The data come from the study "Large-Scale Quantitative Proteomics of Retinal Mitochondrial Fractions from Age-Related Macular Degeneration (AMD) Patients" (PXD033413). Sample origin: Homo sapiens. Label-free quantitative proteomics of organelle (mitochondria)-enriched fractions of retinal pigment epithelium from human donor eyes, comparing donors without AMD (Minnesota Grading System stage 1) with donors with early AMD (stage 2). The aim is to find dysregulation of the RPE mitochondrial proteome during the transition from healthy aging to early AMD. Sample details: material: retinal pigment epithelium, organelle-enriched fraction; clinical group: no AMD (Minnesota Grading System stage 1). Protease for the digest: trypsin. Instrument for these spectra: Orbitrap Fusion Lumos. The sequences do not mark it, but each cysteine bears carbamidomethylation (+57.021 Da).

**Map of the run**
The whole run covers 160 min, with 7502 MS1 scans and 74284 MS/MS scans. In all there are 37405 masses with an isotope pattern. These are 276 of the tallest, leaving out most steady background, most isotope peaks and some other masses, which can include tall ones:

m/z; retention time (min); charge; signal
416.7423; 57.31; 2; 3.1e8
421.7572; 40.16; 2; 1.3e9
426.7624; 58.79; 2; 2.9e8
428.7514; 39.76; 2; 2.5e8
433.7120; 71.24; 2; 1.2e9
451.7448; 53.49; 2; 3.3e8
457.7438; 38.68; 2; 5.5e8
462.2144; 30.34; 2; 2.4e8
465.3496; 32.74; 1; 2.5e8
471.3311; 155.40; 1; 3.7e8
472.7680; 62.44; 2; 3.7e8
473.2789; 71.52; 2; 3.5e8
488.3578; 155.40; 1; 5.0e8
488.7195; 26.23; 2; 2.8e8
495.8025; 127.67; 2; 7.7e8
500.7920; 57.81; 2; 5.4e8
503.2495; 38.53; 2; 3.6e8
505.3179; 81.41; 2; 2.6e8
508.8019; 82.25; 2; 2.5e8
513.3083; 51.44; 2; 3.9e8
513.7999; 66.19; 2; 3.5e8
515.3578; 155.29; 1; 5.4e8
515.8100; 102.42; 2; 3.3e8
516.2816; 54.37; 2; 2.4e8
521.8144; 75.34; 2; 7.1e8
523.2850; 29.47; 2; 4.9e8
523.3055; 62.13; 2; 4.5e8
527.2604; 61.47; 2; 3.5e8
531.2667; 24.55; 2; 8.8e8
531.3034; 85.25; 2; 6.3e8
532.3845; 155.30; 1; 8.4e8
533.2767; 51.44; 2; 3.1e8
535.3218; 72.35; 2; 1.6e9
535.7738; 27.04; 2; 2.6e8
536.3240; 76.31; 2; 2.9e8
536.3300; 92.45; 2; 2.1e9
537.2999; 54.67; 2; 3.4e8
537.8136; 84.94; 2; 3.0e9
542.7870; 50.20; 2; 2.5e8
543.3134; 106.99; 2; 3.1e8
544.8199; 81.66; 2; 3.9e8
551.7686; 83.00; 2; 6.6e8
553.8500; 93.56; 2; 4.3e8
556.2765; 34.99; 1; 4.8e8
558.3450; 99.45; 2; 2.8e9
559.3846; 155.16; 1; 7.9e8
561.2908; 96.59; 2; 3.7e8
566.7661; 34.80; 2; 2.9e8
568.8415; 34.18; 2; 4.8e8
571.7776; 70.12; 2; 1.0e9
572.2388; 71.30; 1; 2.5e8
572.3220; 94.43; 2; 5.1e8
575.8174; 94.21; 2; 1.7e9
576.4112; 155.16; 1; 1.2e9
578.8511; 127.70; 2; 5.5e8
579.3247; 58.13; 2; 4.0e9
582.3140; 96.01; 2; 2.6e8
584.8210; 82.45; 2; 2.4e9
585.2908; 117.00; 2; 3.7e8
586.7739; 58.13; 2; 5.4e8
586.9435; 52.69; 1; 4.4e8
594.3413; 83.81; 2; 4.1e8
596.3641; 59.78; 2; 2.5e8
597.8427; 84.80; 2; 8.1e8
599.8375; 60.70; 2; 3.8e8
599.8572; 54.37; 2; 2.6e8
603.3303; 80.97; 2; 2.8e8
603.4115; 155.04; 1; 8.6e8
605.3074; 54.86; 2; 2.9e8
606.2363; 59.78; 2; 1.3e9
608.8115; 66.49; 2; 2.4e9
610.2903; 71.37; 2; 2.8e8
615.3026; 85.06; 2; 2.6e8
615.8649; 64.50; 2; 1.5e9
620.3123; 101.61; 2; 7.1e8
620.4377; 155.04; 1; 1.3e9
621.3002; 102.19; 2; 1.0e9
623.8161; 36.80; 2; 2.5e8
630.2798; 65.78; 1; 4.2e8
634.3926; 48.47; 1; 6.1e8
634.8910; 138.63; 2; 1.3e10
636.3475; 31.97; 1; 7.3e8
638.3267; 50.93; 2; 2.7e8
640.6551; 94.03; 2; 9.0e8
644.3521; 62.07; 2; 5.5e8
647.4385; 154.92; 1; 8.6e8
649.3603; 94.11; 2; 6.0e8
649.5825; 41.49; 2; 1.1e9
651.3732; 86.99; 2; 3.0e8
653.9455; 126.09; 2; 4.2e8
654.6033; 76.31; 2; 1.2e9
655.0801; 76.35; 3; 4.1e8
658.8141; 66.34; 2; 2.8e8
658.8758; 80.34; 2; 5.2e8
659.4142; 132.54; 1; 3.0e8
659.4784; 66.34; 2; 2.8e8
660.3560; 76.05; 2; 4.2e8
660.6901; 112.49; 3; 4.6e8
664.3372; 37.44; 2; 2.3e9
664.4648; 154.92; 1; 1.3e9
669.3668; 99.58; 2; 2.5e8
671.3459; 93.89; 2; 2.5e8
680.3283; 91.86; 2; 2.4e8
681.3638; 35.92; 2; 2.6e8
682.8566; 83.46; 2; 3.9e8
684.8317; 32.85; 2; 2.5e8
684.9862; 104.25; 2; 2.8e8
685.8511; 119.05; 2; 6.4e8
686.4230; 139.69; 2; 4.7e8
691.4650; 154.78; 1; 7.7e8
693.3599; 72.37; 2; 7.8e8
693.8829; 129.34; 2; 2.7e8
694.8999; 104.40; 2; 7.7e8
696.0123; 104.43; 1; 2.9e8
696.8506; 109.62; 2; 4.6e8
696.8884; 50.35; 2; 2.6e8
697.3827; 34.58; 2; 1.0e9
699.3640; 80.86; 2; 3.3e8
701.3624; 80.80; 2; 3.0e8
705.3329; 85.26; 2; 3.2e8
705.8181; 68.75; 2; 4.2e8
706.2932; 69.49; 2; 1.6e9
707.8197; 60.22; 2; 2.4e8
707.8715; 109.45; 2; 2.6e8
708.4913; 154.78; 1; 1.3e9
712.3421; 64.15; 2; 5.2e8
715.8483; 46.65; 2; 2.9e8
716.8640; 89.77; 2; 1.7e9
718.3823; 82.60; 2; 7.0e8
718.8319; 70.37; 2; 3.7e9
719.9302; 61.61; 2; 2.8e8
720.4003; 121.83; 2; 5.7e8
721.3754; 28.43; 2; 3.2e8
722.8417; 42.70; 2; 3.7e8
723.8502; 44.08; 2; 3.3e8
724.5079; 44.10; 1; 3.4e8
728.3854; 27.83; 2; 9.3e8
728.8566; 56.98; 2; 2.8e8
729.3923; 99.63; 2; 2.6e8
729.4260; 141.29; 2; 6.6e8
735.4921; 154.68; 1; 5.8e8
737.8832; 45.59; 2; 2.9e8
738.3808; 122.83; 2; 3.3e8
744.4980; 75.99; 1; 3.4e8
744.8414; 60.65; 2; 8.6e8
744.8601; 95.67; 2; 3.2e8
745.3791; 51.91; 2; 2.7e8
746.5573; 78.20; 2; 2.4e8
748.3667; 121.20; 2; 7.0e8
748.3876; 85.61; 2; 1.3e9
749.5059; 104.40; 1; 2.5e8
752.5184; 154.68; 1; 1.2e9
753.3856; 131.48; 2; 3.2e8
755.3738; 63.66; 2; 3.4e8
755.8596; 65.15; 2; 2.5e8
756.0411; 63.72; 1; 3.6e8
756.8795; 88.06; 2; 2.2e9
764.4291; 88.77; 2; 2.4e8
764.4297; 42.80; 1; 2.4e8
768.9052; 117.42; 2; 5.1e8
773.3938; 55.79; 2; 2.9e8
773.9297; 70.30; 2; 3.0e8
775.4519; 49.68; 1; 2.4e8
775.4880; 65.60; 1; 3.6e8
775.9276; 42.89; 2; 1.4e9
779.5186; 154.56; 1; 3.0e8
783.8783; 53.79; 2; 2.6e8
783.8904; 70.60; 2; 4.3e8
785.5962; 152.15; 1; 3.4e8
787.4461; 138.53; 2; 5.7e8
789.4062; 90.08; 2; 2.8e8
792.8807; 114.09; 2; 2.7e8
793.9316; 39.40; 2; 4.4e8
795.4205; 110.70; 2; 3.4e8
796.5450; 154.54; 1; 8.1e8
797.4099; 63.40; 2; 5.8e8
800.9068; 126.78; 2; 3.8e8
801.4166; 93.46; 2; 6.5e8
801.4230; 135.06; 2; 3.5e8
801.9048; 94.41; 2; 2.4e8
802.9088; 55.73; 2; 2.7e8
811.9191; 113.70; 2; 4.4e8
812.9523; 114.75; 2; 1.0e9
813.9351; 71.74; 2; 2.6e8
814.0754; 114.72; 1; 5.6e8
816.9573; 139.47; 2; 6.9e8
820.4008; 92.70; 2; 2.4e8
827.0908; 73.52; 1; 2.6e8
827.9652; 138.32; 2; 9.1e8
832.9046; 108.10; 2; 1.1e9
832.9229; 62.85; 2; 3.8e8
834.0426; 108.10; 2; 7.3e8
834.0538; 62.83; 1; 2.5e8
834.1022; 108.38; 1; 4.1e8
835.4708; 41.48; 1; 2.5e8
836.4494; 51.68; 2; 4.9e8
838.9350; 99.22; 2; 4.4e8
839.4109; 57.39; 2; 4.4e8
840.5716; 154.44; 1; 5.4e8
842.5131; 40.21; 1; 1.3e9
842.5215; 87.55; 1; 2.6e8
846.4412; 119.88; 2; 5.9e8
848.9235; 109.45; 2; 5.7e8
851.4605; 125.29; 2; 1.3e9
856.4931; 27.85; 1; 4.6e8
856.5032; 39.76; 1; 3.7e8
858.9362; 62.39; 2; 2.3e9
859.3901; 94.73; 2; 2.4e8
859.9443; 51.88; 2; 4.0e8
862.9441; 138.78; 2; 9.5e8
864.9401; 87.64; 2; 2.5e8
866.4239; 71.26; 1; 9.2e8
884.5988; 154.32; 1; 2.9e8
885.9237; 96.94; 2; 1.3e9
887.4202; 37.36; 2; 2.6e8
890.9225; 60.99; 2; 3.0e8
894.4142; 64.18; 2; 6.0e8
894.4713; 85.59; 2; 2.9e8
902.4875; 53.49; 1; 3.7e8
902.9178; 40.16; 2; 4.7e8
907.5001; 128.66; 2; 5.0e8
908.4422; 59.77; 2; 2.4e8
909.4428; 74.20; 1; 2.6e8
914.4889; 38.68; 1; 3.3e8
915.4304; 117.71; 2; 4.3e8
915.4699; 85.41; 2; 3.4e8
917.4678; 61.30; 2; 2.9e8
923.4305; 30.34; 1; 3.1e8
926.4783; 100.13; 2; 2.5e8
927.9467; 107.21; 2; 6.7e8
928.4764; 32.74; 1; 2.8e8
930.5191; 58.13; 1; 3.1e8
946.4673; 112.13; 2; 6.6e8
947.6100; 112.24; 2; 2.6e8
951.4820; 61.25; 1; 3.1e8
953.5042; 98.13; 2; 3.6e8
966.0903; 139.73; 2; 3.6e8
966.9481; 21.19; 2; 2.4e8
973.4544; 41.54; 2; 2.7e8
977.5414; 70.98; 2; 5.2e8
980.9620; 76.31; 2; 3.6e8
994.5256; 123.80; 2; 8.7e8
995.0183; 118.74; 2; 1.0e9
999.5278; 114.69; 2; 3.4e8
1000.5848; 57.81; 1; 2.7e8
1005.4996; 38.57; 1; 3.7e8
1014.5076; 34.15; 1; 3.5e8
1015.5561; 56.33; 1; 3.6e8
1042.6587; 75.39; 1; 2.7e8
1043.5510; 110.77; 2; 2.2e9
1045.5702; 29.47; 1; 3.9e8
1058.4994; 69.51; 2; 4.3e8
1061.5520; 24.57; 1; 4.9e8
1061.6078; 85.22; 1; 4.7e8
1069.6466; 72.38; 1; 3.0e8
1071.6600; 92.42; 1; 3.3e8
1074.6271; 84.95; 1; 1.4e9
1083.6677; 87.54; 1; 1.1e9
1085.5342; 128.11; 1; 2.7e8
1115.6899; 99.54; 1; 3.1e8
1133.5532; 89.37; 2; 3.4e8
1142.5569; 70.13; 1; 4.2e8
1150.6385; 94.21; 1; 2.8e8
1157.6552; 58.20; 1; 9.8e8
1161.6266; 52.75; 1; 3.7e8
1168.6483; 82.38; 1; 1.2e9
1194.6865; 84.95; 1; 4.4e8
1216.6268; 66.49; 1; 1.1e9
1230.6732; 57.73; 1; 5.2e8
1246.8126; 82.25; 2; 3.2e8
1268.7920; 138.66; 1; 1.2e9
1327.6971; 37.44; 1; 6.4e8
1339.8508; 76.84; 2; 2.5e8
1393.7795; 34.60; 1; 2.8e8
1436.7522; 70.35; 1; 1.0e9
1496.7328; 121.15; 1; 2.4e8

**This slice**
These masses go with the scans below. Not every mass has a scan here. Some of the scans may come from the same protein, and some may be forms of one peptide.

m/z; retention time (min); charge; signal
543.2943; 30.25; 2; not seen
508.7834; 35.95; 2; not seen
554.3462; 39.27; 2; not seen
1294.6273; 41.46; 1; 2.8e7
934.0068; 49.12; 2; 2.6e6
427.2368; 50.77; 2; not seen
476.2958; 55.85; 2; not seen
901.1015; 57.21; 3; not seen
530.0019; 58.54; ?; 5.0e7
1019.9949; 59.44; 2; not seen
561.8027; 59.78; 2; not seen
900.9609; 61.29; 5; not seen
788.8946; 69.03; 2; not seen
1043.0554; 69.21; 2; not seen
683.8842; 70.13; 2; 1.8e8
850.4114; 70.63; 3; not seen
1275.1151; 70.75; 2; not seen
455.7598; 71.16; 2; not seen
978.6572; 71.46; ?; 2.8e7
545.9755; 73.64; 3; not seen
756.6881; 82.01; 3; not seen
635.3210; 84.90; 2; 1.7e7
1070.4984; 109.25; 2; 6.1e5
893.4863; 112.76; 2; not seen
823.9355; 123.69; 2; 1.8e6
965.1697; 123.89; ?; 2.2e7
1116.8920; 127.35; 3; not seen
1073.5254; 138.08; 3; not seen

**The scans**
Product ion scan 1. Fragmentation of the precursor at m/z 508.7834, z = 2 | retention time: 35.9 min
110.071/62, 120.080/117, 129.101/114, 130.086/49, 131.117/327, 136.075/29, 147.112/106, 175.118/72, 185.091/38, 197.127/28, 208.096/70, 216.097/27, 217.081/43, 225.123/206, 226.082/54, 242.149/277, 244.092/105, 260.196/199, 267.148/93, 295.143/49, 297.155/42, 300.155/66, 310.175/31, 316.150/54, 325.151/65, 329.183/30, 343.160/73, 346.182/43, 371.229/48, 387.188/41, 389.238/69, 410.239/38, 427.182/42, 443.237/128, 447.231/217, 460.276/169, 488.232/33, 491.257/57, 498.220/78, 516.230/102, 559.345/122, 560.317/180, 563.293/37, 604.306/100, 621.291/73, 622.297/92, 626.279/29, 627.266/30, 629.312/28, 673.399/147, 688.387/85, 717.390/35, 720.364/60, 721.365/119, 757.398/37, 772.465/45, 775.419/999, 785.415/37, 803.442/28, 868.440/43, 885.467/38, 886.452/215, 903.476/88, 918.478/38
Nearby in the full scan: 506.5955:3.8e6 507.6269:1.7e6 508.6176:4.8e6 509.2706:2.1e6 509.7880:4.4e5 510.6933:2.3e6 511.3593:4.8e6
Ion assignments:
  129.101 y1-H2O
  130.086 y1-NH3
  147.112 y1
  216.097 internal-QS
  217.081 internal-SE
  225.123 b2-NH3
  242.149 b2
  260.196 y2
  300.155 internal-EVA
  316.150 internal-SEV
  329.183 b3
  371.229 y3-H2O
  387.188 internal-SEVA
  389.238 y3
  443.237 y8-H2O++
  460.276 y4
  559.345 y5
  688.387 y6
  775.419 y7
  885.467 y8-H2O
  886.452 y8-NH3
  903.476 y8
Proposed sequence: LQSEVAELK (very strong)
Source protein: IST1 homolog (IST1, P53990)

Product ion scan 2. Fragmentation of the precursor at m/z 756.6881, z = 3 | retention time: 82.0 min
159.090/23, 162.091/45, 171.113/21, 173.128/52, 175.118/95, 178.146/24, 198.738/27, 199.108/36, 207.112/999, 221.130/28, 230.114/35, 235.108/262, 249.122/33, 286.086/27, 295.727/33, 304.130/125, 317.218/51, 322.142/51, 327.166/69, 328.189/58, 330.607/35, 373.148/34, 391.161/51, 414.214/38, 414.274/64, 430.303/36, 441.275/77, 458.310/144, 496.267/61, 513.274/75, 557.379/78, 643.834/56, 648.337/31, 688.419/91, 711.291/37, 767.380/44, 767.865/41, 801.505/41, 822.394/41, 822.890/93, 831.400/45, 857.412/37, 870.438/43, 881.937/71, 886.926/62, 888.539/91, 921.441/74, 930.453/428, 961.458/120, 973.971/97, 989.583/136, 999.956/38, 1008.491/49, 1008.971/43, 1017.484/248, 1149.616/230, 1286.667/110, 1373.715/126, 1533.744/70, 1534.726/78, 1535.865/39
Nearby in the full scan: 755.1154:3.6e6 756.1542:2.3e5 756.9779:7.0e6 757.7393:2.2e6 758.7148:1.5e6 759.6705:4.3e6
Ion assignments:
  171.113 internal-GL
  175.118 y1
  199.108 internal-PT
  207.112 a2
  230.114 internal-TQ
  235.108 b2
  304.130 b3-H2O
  322.142 b3
  327.166 internal-PTQ
  391.161 b4-H2O
  441.275 y4-NH3
  458.310 y4
  557.379 y5
  643.834 y11++
  688.419 y6
  711.291 internal-PTQCSH
  767.380 y13++
  801.505 y7
  822.394 y14-H2O++
  822.890 y14-NH3++
  831.400 y14++
  881.937 y15++
  888.539 y8
  921.441 y16-H2O++
  930.453 y16++
  973.971 y17++
  989.583 y9
  1008.491 y18-H2O++
  1008.971 y18-NH3++
  1017.484 y18++
  1149.616 y10
  1286.667 y11
  1373.715 y12
  1533.744 y13
Proposed sequence: SFSSPTQCSHCTSLMVGLIR (very strong)
Source protein: Serine/threonine-protein kinase MRCK beta (CDC42BPB, Q9Y5S2)

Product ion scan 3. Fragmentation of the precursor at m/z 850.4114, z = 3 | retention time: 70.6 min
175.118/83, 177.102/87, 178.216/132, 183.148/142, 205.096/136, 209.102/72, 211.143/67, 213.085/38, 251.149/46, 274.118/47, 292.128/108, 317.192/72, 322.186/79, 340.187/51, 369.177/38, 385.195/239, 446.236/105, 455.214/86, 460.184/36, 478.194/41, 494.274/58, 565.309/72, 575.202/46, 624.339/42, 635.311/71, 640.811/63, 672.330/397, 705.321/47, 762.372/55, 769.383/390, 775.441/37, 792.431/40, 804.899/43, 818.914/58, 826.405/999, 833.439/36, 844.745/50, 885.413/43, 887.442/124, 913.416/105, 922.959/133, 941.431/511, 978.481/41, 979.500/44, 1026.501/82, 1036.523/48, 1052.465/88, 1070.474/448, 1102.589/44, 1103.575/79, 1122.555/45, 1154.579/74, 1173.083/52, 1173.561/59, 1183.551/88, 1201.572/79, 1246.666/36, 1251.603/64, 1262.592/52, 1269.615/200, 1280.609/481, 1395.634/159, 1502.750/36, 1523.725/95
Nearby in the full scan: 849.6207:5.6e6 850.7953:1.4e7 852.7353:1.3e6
Ion assignments:
  175.118 y1
  177.102 a2
  183.148 internal-PL-CO
  205.096 b2
  209.102 internal-AH
  211.143 internal-PL
  213.085 internal-DP
  251.149 internal-HL
  274.118 b3-H2O
  292.128 b3
  317.192 y3
  322.186 internal-IAH
  340.187 internal-PLE
  385.195 y7++
  446.236 y4
  455.214 internal-DPLE
  460.184 b5-H2O
  478.194 b5
  494.274 internal-HLKD
  575.202 b6-NH3
  635.311 b12++
  640.811 y12++
  672.330 y6
  705.321 b7
  762.372 y14++
  769.383 y7
  804.899 b15++
  818.914 y15++
  826.405 y8
  844.745 precursor-NH3+++
  887.442 y16++
  913.416 b9
  922.959 y17++
  941.431 y9
  979.500 y18++
  1026.501 b10
  1036.523 y19++
  1052.465 y10-H2O
  1070.474 y10
  1154.579 b11
  1173.083 y22++
  1183.551 y11
  1201.572 y23++
  1251.603 b12-H2O
  1262.592 y12-H2O
  1269.615 b12
  1280.609 y12
  1395.634 y13
  1523.725 y14
Proposed sequence: FGSADNIAHLKDPLEDGPPEEAAR (very strong)
Source protein: Transmembrane and coiled-coil domains protein 2 (TMCC2, O75069)

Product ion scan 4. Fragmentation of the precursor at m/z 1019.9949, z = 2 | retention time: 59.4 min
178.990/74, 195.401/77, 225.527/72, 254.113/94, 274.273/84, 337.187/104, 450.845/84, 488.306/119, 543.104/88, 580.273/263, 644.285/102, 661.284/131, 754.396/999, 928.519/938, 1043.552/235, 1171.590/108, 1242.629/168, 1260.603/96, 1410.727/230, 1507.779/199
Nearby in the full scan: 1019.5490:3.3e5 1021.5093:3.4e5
Ion assignments:
  337.187 internal-PPAA
  580.273 internal-PPAAQD
  754.396 y16++
  928.519 y10
  1043.552 y11
  1171.590 y12
  1242.629 y13
  1410.727 y15
  1507.779 y16
Proposed sequence: EMSPSPPAAQDPGGTALVSAR (strong)
Source protein: Centrosomal protein of 170 kDa protein B (CEP170B, Q9Y4F5)

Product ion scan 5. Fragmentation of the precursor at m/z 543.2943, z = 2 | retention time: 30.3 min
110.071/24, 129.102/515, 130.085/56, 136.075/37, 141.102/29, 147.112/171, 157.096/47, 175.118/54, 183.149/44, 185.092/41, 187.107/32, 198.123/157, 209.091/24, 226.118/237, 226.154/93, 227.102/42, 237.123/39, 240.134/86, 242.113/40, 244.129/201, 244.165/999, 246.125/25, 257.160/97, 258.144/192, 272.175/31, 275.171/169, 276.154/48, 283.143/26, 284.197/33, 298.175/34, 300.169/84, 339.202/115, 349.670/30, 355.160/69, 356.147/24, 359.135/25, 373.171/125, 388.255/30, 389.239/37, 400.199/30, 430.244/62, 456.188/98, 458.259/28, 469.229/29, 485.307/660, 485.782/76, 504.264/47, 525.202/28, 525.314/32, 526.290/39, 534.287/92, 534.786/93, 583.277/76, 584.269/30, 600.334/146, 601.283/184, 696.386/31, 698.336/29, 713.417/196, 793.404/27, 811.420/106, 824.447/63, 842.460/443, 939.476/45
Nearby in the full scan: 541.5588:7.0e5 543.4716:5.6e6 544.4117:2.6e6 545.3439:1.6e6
Ion assignments:
  129.102 y1-H2O
  130.085 y1-NH3
  147.112 y1
  226.118 b2-H2O
  227.102 b2-NH3
  244.129 b2
  355.160 b3-H2O
  356.147 b3-NH3
  373.171 b3
  485.782 y9++
  534.287 precursor-H2O++
  534.786 precursor-NH3++
  696.386 y7-NH3
  713.417 y7
  824.447 y8-H2O
  842.460 y8
  939.476 b9
Proposed sequence: DKEGTPPLTK (moderate)
Source protein: Histone-lysine N-methyltransferase 2A (KMT2A, Q03164), if the peptide is right

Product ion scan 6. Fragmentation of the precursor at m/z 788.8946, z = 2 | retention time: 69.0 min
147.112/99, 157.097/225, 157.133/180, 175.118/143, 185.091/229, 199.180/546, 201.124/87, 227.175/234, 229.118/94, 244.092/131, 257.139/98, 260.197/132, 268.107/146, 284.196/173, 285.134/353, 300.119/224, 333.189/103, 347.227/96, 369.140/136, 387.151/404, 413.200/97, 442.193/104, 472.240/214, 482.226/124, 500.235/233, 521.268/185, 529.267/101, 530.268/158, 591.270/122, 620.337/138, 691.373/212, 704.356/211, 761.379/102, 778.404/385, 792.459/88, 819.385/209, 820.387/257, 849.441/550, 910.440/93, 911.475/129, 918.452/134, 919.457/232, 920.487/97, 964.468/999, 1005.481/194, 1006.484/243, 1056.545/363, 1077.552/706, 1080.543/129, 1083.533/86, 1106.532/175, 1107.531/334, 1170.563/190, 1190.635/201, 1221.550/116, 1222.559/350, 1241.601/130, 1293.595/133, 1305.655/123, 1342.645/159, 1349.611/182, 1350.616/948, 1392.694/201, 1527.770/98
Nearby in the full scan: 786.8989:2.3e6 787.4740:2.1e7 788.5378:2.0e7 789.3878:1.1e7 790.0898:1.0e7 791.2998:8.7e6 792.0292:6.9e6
Ion assignments:
  157.097 a2
  175.118 y1
  185.091 b2
  300.119 internal-PSD
  369.140 b4-H2O
  387.151 b4
  413.200 internal-PSDL
  472.240 a5
  482.226 b5-H2O
  500.235 b5
  521.268 y5
  620.337 y6
  691.373 y7
  761.379 y8-NH3
  778.404 y8
  849.441 y9
  964.468 y10
  1077.552 y11
  1190.635 y12
  1305.655 y13
  1392.694 y14
Proposed sequence: SPSDLLDASAVSATSR (very strong)
Source protein: Syntaxin-10 (STX10, O60499)
Probable co-eluting peptide: ILGADTSVDLEETGR, charge 2, m/z 788.39; its peaks: b2 227.175, b3 284.196, y3 333.189, y5 591.270, y6 704.356, y7 819.385, y8 918.452, y9 1005.481, y10 1106.532, y11 1221.550, y13 1349.611

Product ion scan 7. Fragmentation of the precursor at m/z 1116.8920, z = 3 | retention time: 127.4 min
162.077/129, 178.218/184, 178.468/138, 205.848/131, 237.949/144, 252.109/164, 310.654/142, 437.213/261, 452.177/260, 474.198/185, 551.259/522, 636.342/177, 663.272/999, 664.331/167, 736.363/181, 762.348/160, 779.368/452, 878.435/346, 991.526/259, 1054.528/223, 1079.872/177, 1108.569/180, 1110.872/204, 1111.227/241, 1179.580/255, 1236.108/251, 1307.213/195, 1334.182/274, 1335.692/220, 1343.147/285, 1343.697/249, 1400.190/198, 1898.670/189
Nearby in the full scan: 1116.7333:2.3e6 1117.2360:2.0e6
Ion assignments: nothing assigned
Proposed sequence: not identified

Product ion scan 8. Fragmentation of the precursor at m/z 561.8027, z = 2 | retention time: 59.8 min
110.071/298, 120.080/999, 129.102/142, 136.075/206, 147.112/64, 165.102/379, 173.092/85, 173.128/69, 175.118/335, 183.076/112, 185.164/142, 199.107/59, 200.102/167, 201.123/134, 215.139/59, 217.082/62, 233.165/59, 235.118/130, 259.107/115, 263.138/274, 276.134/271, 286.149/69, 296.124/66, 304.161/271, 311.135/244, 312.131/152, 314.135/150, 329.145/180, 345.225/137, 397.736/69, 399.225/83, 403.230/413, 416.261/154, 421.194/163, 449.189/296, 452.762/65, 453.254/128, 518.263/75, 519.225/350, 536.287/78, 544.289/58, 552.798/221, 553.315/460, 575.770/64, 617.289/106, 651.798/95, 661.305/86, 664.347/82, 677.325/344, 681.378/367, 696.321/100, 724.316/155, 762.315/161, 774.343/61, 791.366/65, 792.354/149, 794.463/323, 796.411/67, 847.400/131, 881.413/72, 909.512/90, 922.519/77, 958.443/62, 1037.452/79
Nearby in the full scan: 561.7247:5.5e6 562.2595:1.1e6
Ion assignments:
  110.071 immonium H
  173.092 a2
  175.118 y1
  183.076 b2-H2O
  311.135 b3-H2O
  329.145 b3
  345.225 y3
  397.736 y7++
  416.261 y4
  453.254 y8-NH3++
  536.287 y5-NH3
  552.798 precursor-H2O++
  553.315 y5
  664.347 y6-NH3
  681.378 y6
  794.463 y7
  922.519 y8
Proposed sequence: EAQLQHAGLR (very strong)
Source protein: GDH/6PGL endoplasmic bifunctional protein (H6PD, O95479)

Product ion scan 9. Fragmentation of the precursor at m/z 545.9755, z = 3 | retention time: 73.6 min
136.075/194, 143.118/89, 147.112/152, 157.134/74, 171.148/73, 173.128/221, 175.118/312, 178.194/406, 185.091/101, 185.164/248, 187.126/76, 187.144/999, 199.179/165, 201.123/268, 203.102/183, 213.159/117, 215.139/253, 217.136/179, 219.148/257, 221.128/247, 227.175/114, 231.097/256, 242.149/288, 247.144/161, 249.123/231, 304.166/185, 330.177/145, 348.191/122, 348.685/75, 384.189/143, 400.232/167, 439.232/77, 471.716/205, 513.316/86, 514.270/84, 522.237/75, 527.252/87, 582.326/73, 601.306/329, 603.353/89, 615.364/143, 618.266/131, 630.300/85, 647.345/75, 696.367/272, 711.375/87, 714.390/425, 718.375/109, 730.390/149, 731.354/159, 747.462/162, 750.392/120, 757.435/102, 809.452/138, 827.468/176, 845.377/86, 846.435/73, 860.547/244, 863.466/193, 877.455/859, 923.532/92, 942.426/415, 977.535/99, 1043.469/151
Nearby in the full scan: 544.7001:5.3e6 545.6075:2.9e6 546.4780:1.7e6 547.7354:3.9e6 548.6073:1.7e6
Ion assignments:
  175.118 y1
  201.123 a2
  249.123 y5-NH3++
  348.685 b6++
  400.232 y4
  514.270 y5
  582.326 b5
  601.306 y6
  696.367 b6
  714.390 y7
  809.452 b7
  827.468 y8
  923.532 y9-NH3
Proposed sequence: DLKPQNILLSNPAGR (very strong)
Source protein: Serine/threonine-protein kinase ULK1 (ULK1, O75385)

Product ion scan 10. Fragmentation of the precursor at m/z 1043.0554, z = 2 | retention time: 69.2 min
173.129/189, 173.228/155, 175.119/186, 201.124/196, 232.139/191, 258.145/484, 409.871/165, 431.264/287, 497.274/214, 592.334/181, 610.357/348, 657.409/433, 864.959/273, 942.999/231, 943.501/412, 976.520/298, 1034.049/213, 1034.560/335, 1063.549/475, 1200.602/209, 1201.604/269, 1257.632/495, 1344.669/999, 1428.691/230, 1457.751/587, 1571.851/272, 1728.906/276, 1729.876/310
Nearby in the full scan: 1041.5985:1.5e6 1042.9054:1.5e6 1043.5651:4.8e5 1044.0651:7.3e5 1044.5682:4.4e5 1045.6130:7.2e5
Ion assignments:
  173.129 a2
  201.124 b2
  258.145 b3
  497.274 b6-H2O
  610.357 b7-H2O
  657.409 y6
  864.959 y17++
  942.999 y19++
  943.501 y19++ M+1
  976.520 y9
  1034.049 precursor-H2O++
  1034.560 precursor-NH3++
  1063.549 y10
  1200.602 y11
  1201.604 y11 M+1
  1257.632 y12
  1344.669 y13
  1428.691 b15
  1457.751 y14
  1728.906 y17
Proposed sequence: SIGVGTLLSGHSGFDRPSAVK (very strong)
Source protein: KN motif and ankyrin repeat domain-containing protein 1 (KANK1, Q14678)

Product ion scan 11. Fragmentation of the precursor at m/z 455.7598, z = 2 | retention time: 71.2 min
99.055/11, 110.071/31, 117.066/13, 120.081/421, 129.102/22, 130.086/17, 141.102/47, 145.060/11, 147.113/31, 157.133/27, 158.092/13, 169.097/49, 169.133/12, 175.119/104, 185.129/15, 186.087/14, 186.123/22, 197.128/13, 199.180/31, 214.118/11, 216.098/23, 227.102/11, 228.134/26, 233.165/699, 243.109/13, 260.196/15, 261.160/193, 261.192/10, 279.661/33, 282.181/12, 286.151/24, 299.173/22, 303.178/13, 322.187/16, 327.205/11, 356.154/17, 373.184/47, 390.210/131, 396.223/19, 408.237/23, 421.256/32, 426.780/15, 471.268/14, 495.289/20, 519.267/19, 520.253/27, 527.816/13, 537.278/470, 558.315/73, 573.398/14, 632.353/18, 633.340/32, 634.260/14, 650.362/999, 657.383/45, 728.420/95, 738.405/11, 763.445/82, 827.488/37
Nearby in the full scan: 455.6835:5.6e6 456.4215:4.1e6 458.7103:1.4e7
Ion assignments:
  120.081 immonium F
  158.092 y1-NH3
  175.119 y1
  216.098 internal-SQ
  233.165 a2
  261.160 b2
  286.151 y2-NH3
  303.178 y2
  373.184 y3-NH3
  390.210 y3
  519.267 y4-H2O
  520.253 y4-NH3
  537.278 y4
  632.353 y5-H2O
  633.340 y5-NH3
  650.362 y5
  763.445 y6
Proposed sequence: FIIFSQR (very strong)
Source protein: Retinal-specific phospholipid-transporting ATPase ABCA4 (ABCA4, P78363)
Probable co-eluting peptide: GSPAINVAVHVFR, charge 3, m/z 456.26; its peaks: b2 145.060, y2 322.187, y3 421.256, y4 558.315, y5 657.383, y6 728.420, y7 827.488

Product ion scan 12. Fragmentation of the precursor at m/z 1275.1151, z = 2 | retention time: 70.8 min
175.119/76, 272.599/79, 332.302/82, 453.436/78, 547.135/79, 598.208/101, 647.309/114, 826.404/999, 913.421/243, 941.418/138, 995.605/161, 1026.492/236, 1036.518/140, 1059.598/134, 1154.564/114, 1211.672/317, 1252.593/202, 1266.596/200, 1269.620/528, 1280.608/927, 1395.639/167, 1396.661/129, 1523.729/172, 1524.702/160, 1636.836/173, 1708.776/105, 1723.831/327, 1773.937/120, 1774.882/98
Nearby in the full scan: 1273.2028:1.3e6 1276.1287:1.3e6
Same neutral mass as scan 3, at another charge and at about the same time. The peaks in common include that scan's b12, y1, y8, y9, y12, y13, y14 and y19++.
Ion assignments:
  175.119 y1
  826.404 y8
  913.421 b9
  941.418 y9
  1026.492 b10
  1036.518 y19++
  1252.593 b12-NH3
  1266.596 precursor-NH3++
  1269.620 b12
  1280.608 y12
  1395.639 y13
  1523.729 y14
  1636.836 y15
  1723.831 b16
Proposed sequence: FGSADNIAHLKDPLEDGPPEEAAR (strong)
Source protein: Transmembrane and coiled-coil domains protein 2 (TMCC2, O75069)

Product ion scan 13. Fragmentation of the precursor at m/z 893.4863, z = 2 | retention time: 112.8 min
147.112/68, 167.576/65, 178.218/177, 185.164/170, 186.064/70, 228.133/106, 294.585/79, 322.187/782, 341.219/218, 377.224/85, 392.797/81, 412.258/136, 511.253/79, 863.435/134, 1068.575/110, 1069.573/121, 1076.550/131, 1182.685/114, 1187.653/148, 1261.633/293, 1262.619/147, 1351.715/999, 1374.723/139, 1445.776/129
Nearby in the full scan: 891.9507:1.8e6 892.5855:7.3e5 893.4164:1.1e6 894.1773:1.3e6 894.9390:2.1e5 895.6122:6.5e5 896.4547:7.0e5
Ion assignments:
  147.112 y1
  185.164 a2
  341.219 b3
  377.224 y3
  412.258 b4
  863.435 y7
  1076.550 y9
  1261.633 y11
  1374.723 y12
  1445.776 y13
Proposed sequence: IVQALNANVWSNVVMK (strong)
Source protein: Alpha- and gamma-adaptin-binding protein p34 (AAGAB, Q6PD74)

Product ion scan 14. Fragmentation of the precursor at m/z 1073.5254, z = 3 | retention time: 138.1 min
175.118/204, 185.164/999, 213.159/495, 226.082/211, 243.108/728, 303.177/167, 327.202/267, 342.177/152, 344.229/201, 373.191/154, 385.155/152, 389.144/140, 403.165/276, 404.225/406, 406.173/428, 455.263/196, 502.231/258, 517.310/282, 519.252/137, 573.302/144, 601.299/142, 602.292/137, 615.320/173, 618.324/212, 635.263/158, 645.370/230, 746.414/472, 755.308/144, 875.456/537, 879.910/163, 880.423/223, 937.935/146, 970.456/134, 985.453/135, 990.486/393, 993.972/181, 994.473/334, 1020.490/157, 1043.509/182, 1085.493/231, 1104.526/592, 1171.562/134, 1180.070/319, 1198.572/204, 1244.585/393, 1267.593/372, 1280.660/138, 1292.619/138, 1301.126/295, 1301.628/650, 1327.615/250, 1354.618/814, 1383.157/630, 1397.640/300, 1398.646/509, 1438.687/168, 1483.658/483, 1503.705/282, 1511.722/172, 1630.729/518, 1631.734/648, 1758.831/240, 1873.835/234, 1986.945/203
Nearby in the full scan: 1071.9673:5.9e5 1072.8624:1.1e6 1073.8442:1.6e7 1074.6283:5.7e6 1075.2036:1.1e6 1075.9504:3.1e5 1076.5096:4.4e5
Ion assignments:
  175.118 y1
  185.164 a2
  213.159 b2
  243.108 internal-NQ
  303.177 y2
  327.202 b3
  342.177 internal-VNQ
  373.191 internal-CLV
  385.155 internal-LEC-H2O
  403.165 internal-LEC
  404.225 y3
  406.173 internal-NQY
  455.263 b4
  502.231 internal-ECLV
  517.310 y4
  519.252 internal-NQYL
  601.299 b5-NH3
  618.324 b5
  645.370 y5
  746.414 y6
  875.456 y7
  879.910 y14++
  985.453 y16-NH3++
  990.486 y8
  993.972 y16++
  994.473 y16++ M+1
  1020.490 b8
  1043.509 y17++
  1104.526 y9
  1171.562 y19-NH3++
  1180.070 y19++
  1244.585 y20++
  1267.593 y10
  1292.619 y21-NH3++
  1301.126 y21++
  1301.628 y21++ M+1
  1354.618 y11
  1483.658 y12
  1503.705 y24++
  1630.729 y13
  1631.734 y13 M+1
  1758.831 y14
  1873.835 y15
  1986.945 y16
Proposed sequence: LVNQYLECLVLDKFESYNDETQLTQR (very strong)
Source protein: Retinal-specific phospholipid-transporting ATPase ABCA4 (ABCA4, P78363)

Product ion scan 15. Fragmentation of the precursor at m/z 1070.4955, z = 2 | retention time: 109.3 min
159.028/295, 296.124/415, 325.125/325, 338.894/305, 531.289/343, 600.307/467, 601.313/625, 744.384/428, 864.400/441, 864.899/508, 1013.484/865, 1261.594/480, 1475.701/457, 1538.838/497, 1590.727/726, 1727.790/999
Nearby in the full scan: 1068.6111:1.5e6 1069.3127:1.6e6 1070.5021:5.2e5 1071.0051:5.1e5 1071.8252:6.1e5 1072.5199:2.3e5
Ion assignments:
  296.124 b3-H2O
  531.289 y4
  864.400 y14++
  864.899 y14++ M+1
  1261.594 y10
  1475.701 y12
  1590.727 y13
  1727.790 y14
Proposed sequence: DPTVHDDVLELEMDELNR (strong)
Source protein: DNA-dependent protein kinase catalytic subunit (PRKDC, P78527)

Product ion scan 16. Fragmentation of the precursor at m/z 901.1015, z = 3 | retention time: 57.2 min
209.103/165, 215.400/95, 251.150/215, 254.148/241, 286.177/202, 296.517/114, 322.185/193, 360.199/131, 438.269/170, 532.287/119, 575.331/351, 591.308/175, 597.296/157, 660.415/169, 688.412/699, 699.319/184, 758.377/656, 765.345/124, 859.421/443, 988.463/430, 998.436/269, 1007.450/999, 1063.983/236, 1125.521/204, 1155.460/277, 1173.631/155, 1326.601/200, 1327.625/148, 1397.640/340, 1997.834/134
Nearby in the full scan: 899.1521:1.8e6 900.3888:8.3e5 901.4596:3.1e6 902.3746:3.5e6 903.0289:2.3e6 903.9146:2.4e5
Ion assignments:
  209.103 internal-AH
  251.150 internal-HL
  254.148 b3
  322.185 internal-LAH
  360.199 y4
  438.269 b5
  532.287 y6
  575.331 b6
  660.415 a7
  688.412 b7
  699.319 y14++
  758.377 y8
  859.421 y9
  988.463 y10
  998.436 y20-H2O++
  1007.450 y20++
  1063.983 y21++
  1125.521 y11
  1173.631 b12
  1326.601 y13
  1397.640 y14
Proposed sequence: GPVLAHLPSSDVMASNHETPEATGAGR (very strong)
Source protein: Centrosomal protein of 170 kDa protein B (CEP170B, Q9Y4F5)

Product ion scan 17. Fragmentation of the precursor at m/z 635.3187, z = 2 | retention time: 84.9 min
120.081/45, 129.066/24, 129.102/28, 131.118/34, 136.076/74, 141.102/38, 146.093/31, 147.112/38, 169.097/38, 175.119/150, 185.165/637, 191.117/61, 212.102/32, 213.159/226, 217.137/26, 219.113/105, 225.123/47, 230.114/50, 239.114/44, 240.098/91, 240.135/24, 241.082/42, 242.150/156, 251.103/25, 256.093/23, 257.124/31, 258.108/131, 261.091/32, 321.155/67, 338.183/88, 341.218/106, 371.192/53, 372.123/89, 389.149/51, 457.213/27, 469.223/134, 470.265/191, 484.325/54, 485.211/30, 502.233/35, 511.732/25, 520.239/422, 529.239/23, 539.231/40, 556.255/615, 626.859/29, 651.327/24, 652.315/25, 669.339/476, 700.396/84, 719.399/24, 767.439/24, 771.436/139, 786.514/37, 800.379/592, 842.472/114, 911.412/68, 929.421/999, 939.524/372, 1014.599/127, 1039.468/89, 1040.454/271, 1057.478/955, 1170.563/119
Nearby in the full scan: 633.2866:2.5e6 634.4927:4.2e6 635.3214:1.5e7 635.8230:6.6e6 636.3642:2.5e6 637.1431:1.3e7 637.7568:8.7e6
Ion assignments:
  136.076 immonium Y
  175.119 y1
  185.165 a2
  213.159 b2
  230.114 internal-QE-CO
  240.098 internal-QE-H2O
  242.150 internal-LQ
  258.108 internal-QE
  261.091 internal-EM
  321.155 y2-NH3
  338.183 y2
  341.218 b3
  371.192 internal-LQE
  389.149 internal-QEM
  469.223 y3
  470.265 b4
  502.233 internal-LQEM
  520.239 y8-H2O++
  529.239 y8++
  539.231 y4-NH3
  556.255 y4
  651.327 y5-H2O
  652.315 y5-NH3
  669.339 y5
  800.379 y6
  911.412 y7-H2O
  929.421 y7
  1039.468 y8-H2O
  1040.454 y8-NH3
  1057.478 y8
  1170.563 y9
Proposed sequence: VLQEMLSMYR (very strong)
Source protein: ADP-ribosylation factor-binding protein GGA2 (GGA2, Q9UJY4)

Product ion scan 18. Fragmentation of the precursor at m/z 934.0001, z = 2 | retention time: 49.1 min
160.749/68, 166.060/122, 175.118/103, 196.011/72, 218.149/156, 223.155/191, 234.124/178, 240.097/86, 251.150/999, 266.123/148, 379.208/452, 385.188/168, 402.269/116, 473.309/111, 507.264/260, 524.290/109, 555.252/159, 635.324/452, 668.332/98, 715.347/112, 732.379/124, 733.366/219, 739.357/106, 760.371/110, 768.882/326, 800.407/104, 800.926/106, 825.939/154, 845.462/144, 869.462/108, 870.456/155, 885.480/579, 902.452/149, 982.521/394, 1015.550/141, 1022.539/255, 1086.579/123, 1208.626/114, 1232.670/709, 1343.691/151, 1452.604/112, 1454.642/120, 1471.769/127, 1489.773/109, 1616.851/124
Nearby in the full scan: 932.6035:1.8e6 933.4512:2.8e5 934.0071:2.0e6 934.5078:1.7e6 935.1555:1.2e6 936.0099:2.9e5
Ion assignments:
  218.149 y2
  223.155 a2
  251.150 b2
  266.123 internal-HQ
  379.208 b3
  402.269 y4
  473.309 y5
  507.264 b4
  555.252 internal-PEWAA
  635.324 b5
  715.347 b6-NH3
  732.379 b6
  733.366 b12++
  760.371 b13-NH3++
  768.882 b13++
  800.407 y14-NH3++
  845.462 b7
  885.480 y8
  982.521 b8
  1022.539 y9
  1208.626 b10
  1232.670 y11
  1343.691 y12-NH3
  1471.769 y13-NH3
  1616.851 y14
Proposed sequence: LHQQQPLHPEWAALAK (very strong)
Source protein: Methylmalonyl-CoA mutase, mitochondrial (MMUT, P22033)

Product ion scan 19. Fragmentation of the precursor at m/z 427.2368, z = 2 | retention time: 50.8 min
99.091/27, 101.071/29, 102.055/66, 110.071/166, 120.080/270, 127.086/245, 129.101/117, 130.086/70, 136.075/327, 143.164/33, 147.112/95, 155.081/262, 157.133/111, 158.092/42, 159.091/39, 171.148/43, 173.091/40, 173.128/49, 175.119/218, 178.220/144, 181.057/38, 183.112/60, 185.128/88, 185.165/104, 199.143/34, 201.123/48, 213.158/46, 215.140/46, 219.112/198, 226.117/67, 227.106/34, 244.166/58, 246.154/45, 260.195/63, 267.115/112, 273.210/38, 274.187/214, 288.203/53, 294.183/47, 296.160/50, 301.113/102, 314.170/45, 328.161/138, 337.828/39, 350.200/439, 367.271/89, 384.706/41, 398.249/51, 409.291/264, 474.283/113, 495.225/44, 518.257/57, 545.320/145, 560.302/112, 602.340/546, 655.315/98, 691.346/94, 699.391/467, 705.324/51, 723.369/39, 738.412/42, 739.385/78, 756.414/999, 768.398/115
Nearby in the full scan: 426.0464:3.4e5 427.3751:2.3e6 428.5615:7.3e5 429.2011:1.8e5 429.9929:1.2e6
Ion assignments:
  127.086 a2
  155.081 b2
  158.092 y1-NH3
  159.091 immonium W
  175.119 y1
  226.117 internal-PGA
  288.203 y2
  350.200 y6++
  474.283 y3
  545.320 y4
  602.340 y5
  699.391 y6
  739.385 y7-NH3
  756.414 y7
Proposed sequence: PGPGAWLR (very strong)
Source protein: GDH/6PGL endoplasmic bifunctional protein (H6PD, O95479)

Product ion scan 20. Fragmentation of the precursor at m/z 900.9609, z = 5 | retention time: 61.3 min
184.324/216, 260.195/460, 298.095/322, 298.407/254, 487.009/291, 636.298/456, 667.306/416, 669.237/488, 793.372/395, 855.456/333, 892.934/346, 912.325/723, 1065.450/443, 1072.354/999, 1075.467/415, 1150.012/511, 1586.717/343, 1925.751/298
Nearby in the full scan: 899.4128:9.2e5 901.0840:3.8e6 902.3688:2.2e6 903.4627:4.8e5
Ion assignments:
  260.195 y2
  298.095 b2
  636.298 y5
  669.237 b5
  912.325 b7
  1072.354 b8
  1150.012 y20++
Proposed sequence: HCNQEQDCPDGSDEAGCLQGLNECLHNNGGCSHICTDLK as its M+1 isotope (weak)
Source protein: Low-density lipoprotein receptor-related protein 8 (LRP8, Q14114), if the peptide is right

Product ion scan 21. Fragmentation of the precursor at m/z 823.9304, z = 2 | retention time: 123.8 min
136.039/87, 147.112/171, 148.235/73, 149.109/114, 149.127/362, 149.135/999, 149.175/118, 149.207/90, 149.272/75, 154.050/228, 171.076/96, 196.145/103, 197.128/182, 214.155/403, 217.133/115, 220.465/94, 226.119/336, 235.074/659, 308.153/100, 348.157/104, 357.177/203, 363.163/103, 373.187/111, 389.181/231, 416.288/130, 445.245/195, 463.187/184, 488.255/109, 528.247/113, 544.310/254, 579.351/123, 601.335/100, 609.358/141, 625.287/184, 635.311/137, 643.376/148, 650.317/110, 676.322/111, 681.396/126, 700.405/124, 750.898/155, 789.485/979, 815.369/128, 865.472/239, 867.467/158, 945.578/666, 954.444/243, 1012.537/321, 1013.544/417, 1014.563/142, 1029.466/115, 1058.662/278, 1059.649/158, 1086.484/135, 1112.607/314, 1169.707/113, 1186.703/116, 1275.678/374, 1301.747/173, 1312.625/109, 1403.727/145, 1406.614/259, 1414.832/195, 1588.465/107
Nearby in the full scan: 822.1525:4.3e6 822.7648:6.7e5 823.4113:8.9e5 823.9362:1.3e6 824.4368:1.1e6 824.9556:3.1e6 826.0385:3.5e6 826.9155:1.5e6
Ion assignments:
  147.112 y1
  217.133 a2
  373.187 b3
  609.358 y5
  635.311 b5
  865.472 y8
  1012.537 y9
Proposed sequence: FPQYVFGQAFTTLK (strong)
Source protein: D-aspartate oxidase (DDO, Q99489)

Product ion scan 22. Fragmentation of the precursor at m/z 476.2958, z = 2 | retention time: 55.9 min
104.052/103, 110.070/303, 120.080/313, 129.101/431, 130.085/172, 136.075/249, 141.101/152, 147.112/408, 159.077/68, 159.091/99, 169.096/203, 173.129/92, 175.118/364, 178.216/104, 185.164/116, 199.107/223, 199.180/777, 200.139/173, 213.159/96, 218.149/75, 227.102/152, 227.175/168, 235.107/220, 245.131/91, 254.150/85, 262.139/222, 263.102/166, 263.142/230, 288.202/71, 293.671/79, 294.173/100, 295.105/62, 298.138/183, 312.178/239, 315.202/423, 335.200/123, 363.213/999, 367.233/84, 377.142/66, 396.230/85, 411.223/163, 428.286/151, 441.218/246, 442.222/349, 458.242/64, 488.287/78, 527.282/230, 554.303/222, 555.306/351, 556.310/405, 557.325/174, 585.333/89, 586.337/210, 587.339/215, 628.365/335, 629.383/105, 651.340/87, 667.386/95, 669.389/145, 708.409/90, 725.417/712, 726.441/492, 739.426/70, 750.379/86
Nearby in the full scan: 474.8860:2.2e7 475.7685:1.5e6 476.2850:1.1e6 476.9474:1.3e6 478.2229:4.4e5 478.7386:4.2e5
Ion assignments:
  129.101 y1-H2O
  130.085 y1-NH3
  147.112 y1
  199.180 a2
  200.139 y2-H2O
  218.149 y2
  227.175 b2
  298.138 internal-PAE
  315.202 y3
  363.213 y7++
  411.223 internal-LPAE
  428.286 y4
  557.325 y5
  628.365 y6
  725.417 y7
Proposed sequence: LLPAELPAK (very strong)
Source protein: DNA-dependent protein kinase catalytic subunit (PRKDC, P78527)

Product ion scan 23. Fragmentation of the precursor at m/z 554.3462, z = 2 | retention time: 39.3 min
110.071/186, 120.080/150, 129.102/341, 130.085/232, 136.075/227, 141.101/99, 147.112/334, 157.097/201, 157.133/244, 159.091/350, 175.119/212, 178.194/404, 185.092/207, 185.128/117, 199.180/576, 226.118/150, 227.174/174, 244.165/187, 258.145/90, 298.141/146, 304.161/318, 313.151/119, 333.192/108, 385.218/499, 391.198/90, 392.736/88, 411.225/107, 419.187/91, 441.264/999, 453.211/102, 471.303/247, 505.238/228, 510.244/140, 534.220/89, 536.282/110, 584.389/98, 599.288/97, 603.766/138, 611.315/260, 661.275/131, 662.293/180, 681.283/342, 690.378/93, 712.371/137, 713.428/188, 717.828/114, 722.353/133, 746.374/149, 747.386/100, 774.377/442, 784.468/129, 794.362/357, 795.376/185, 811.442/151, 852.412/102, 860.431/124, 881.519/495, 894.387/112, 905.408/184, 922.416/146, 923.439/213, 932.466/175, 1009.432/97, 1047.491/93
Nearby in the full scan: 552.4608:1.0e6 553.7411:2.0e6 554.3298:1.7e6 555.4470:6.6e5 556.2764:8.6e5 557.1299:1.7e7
Relative to scan 22, this peptide measures about 156.10 Da heavier. Recurring here: that scan's b2. Shifted by that mass: that scan's y3 to 471.303 (y4 here), y4 to 584.389 (y5 here), y5 to 713.428 (y6 here), y6 to 784.468 (y7 here), y7 to 881.519 (y8 here).
Ion assignments:
  175.119 y1
  199.180 a2
  227.174 b2
  298.141 internal-PAE
  392.736 y7++
  411.225 internal-LPAE
  441.264 y8++
  471.303 y4
  584.389 y5
  713.428 y6
  784.468 y7
  881.519 y8
Proposed sequence: LLPAELPAKR (very strong)
Source protein: DNA-dependent protein kinase catalytic subunit (PRKDC, P78527)

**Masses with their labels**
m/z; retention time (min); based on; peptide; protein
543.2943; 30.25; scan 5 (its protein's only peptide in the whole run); DKEGTPPLTK (uncertain); KMT2A, if the peptide is right (rests on one peptide)
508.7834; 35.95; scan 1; LQSEVAELK; IST1
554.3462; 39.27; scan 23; LLPAELPAKR; PRKDC
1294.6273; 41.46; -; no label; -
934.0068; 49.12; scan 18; LHQQQPLHPEWAALAK; MMUT
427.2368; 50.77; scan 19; PGPGAWLR; H6PD
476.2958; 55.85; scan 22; LLPAELPAK; PRKDC
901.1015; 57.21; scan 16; GPVLAHLPSSDVMASNHETPEATGAGR; CEP170B
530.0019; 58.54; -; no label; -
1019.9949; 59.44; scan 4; EMSPSPPAAQDPGGTALVSAR; CEP170B
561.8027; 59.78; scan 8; EAQLQHAGLR; H6PD
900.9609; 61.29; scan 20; HCNQEQDCPDGSDEAGCLQGLNECLHNNGGCSHICTDLK as its M+1 isotope (uncertain); LRP8, if the peptide is right
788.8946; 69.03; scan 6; SPSDLLDASAVSATSR; STX10
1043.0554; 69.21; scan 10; SIGVGTLLSGHSGFDRPSAVK; KANK1
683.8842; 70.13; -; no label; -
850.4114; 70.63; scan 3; FGSADNIAHLKDPLEDGPPEEAAR; TMCC2
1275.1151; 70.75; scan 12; FGSADNIAHLKDPLEDGPPEEAAR; TMCC2
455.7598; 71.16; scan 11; FIIFSQR; ABCA4
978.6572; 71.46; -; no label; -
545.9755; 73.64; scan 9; DLKPQNILLSNPAGR; ULK1
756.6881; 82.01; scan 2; SFSSPTQCSHCTSLMVGLIR; CDC42BPB
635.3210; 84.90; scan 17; VLQEMLSMYR; GGA2
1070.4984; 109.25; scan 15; DPTVHDDVLELEMDELNR; PRKDC
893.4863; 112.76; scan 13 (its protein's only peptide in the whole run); IVQALNANVWSNVVMK; AAGAB (rests on one peptide)
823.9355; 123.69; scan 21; FPQYVFGQAFTTLK; DDO
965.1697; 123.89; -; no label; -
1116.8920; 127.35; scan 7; no label; -
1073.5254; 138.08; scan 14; LVNQYLECLVLDKFESYNDETQLTQR; ABCA4

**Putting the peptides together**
- Scans 4 and 16: 2 peptides of Centrosomal protein of 170 kDa protein B (CEP170B, Q9Y4F5). These scans cover residues 984-1004 and 1049-1075 of its 1589 residues.
- Scans 8 and 19: 2 peptides of GDH/6PGL endoplasmic bifunctional protein (H6PD, O95479). These scans cover residues 125-134 and 162-169 of its 791 residues.
- Scans 11 and 14: 2 peptides of Retinal-specific phospholipid-transporting ATPase ABCA4 (ABCA4, P78363). These scans cover residues 213-219 and 512-537 of its 2273 residues.
- Scans 15, 22 and 23: 3 peptides of DNA-dependent protein kinase catalytic subunit (PRKDC, P78527). These scans cover residues 2073-2090 and 2900-2909 of its 4128 residues.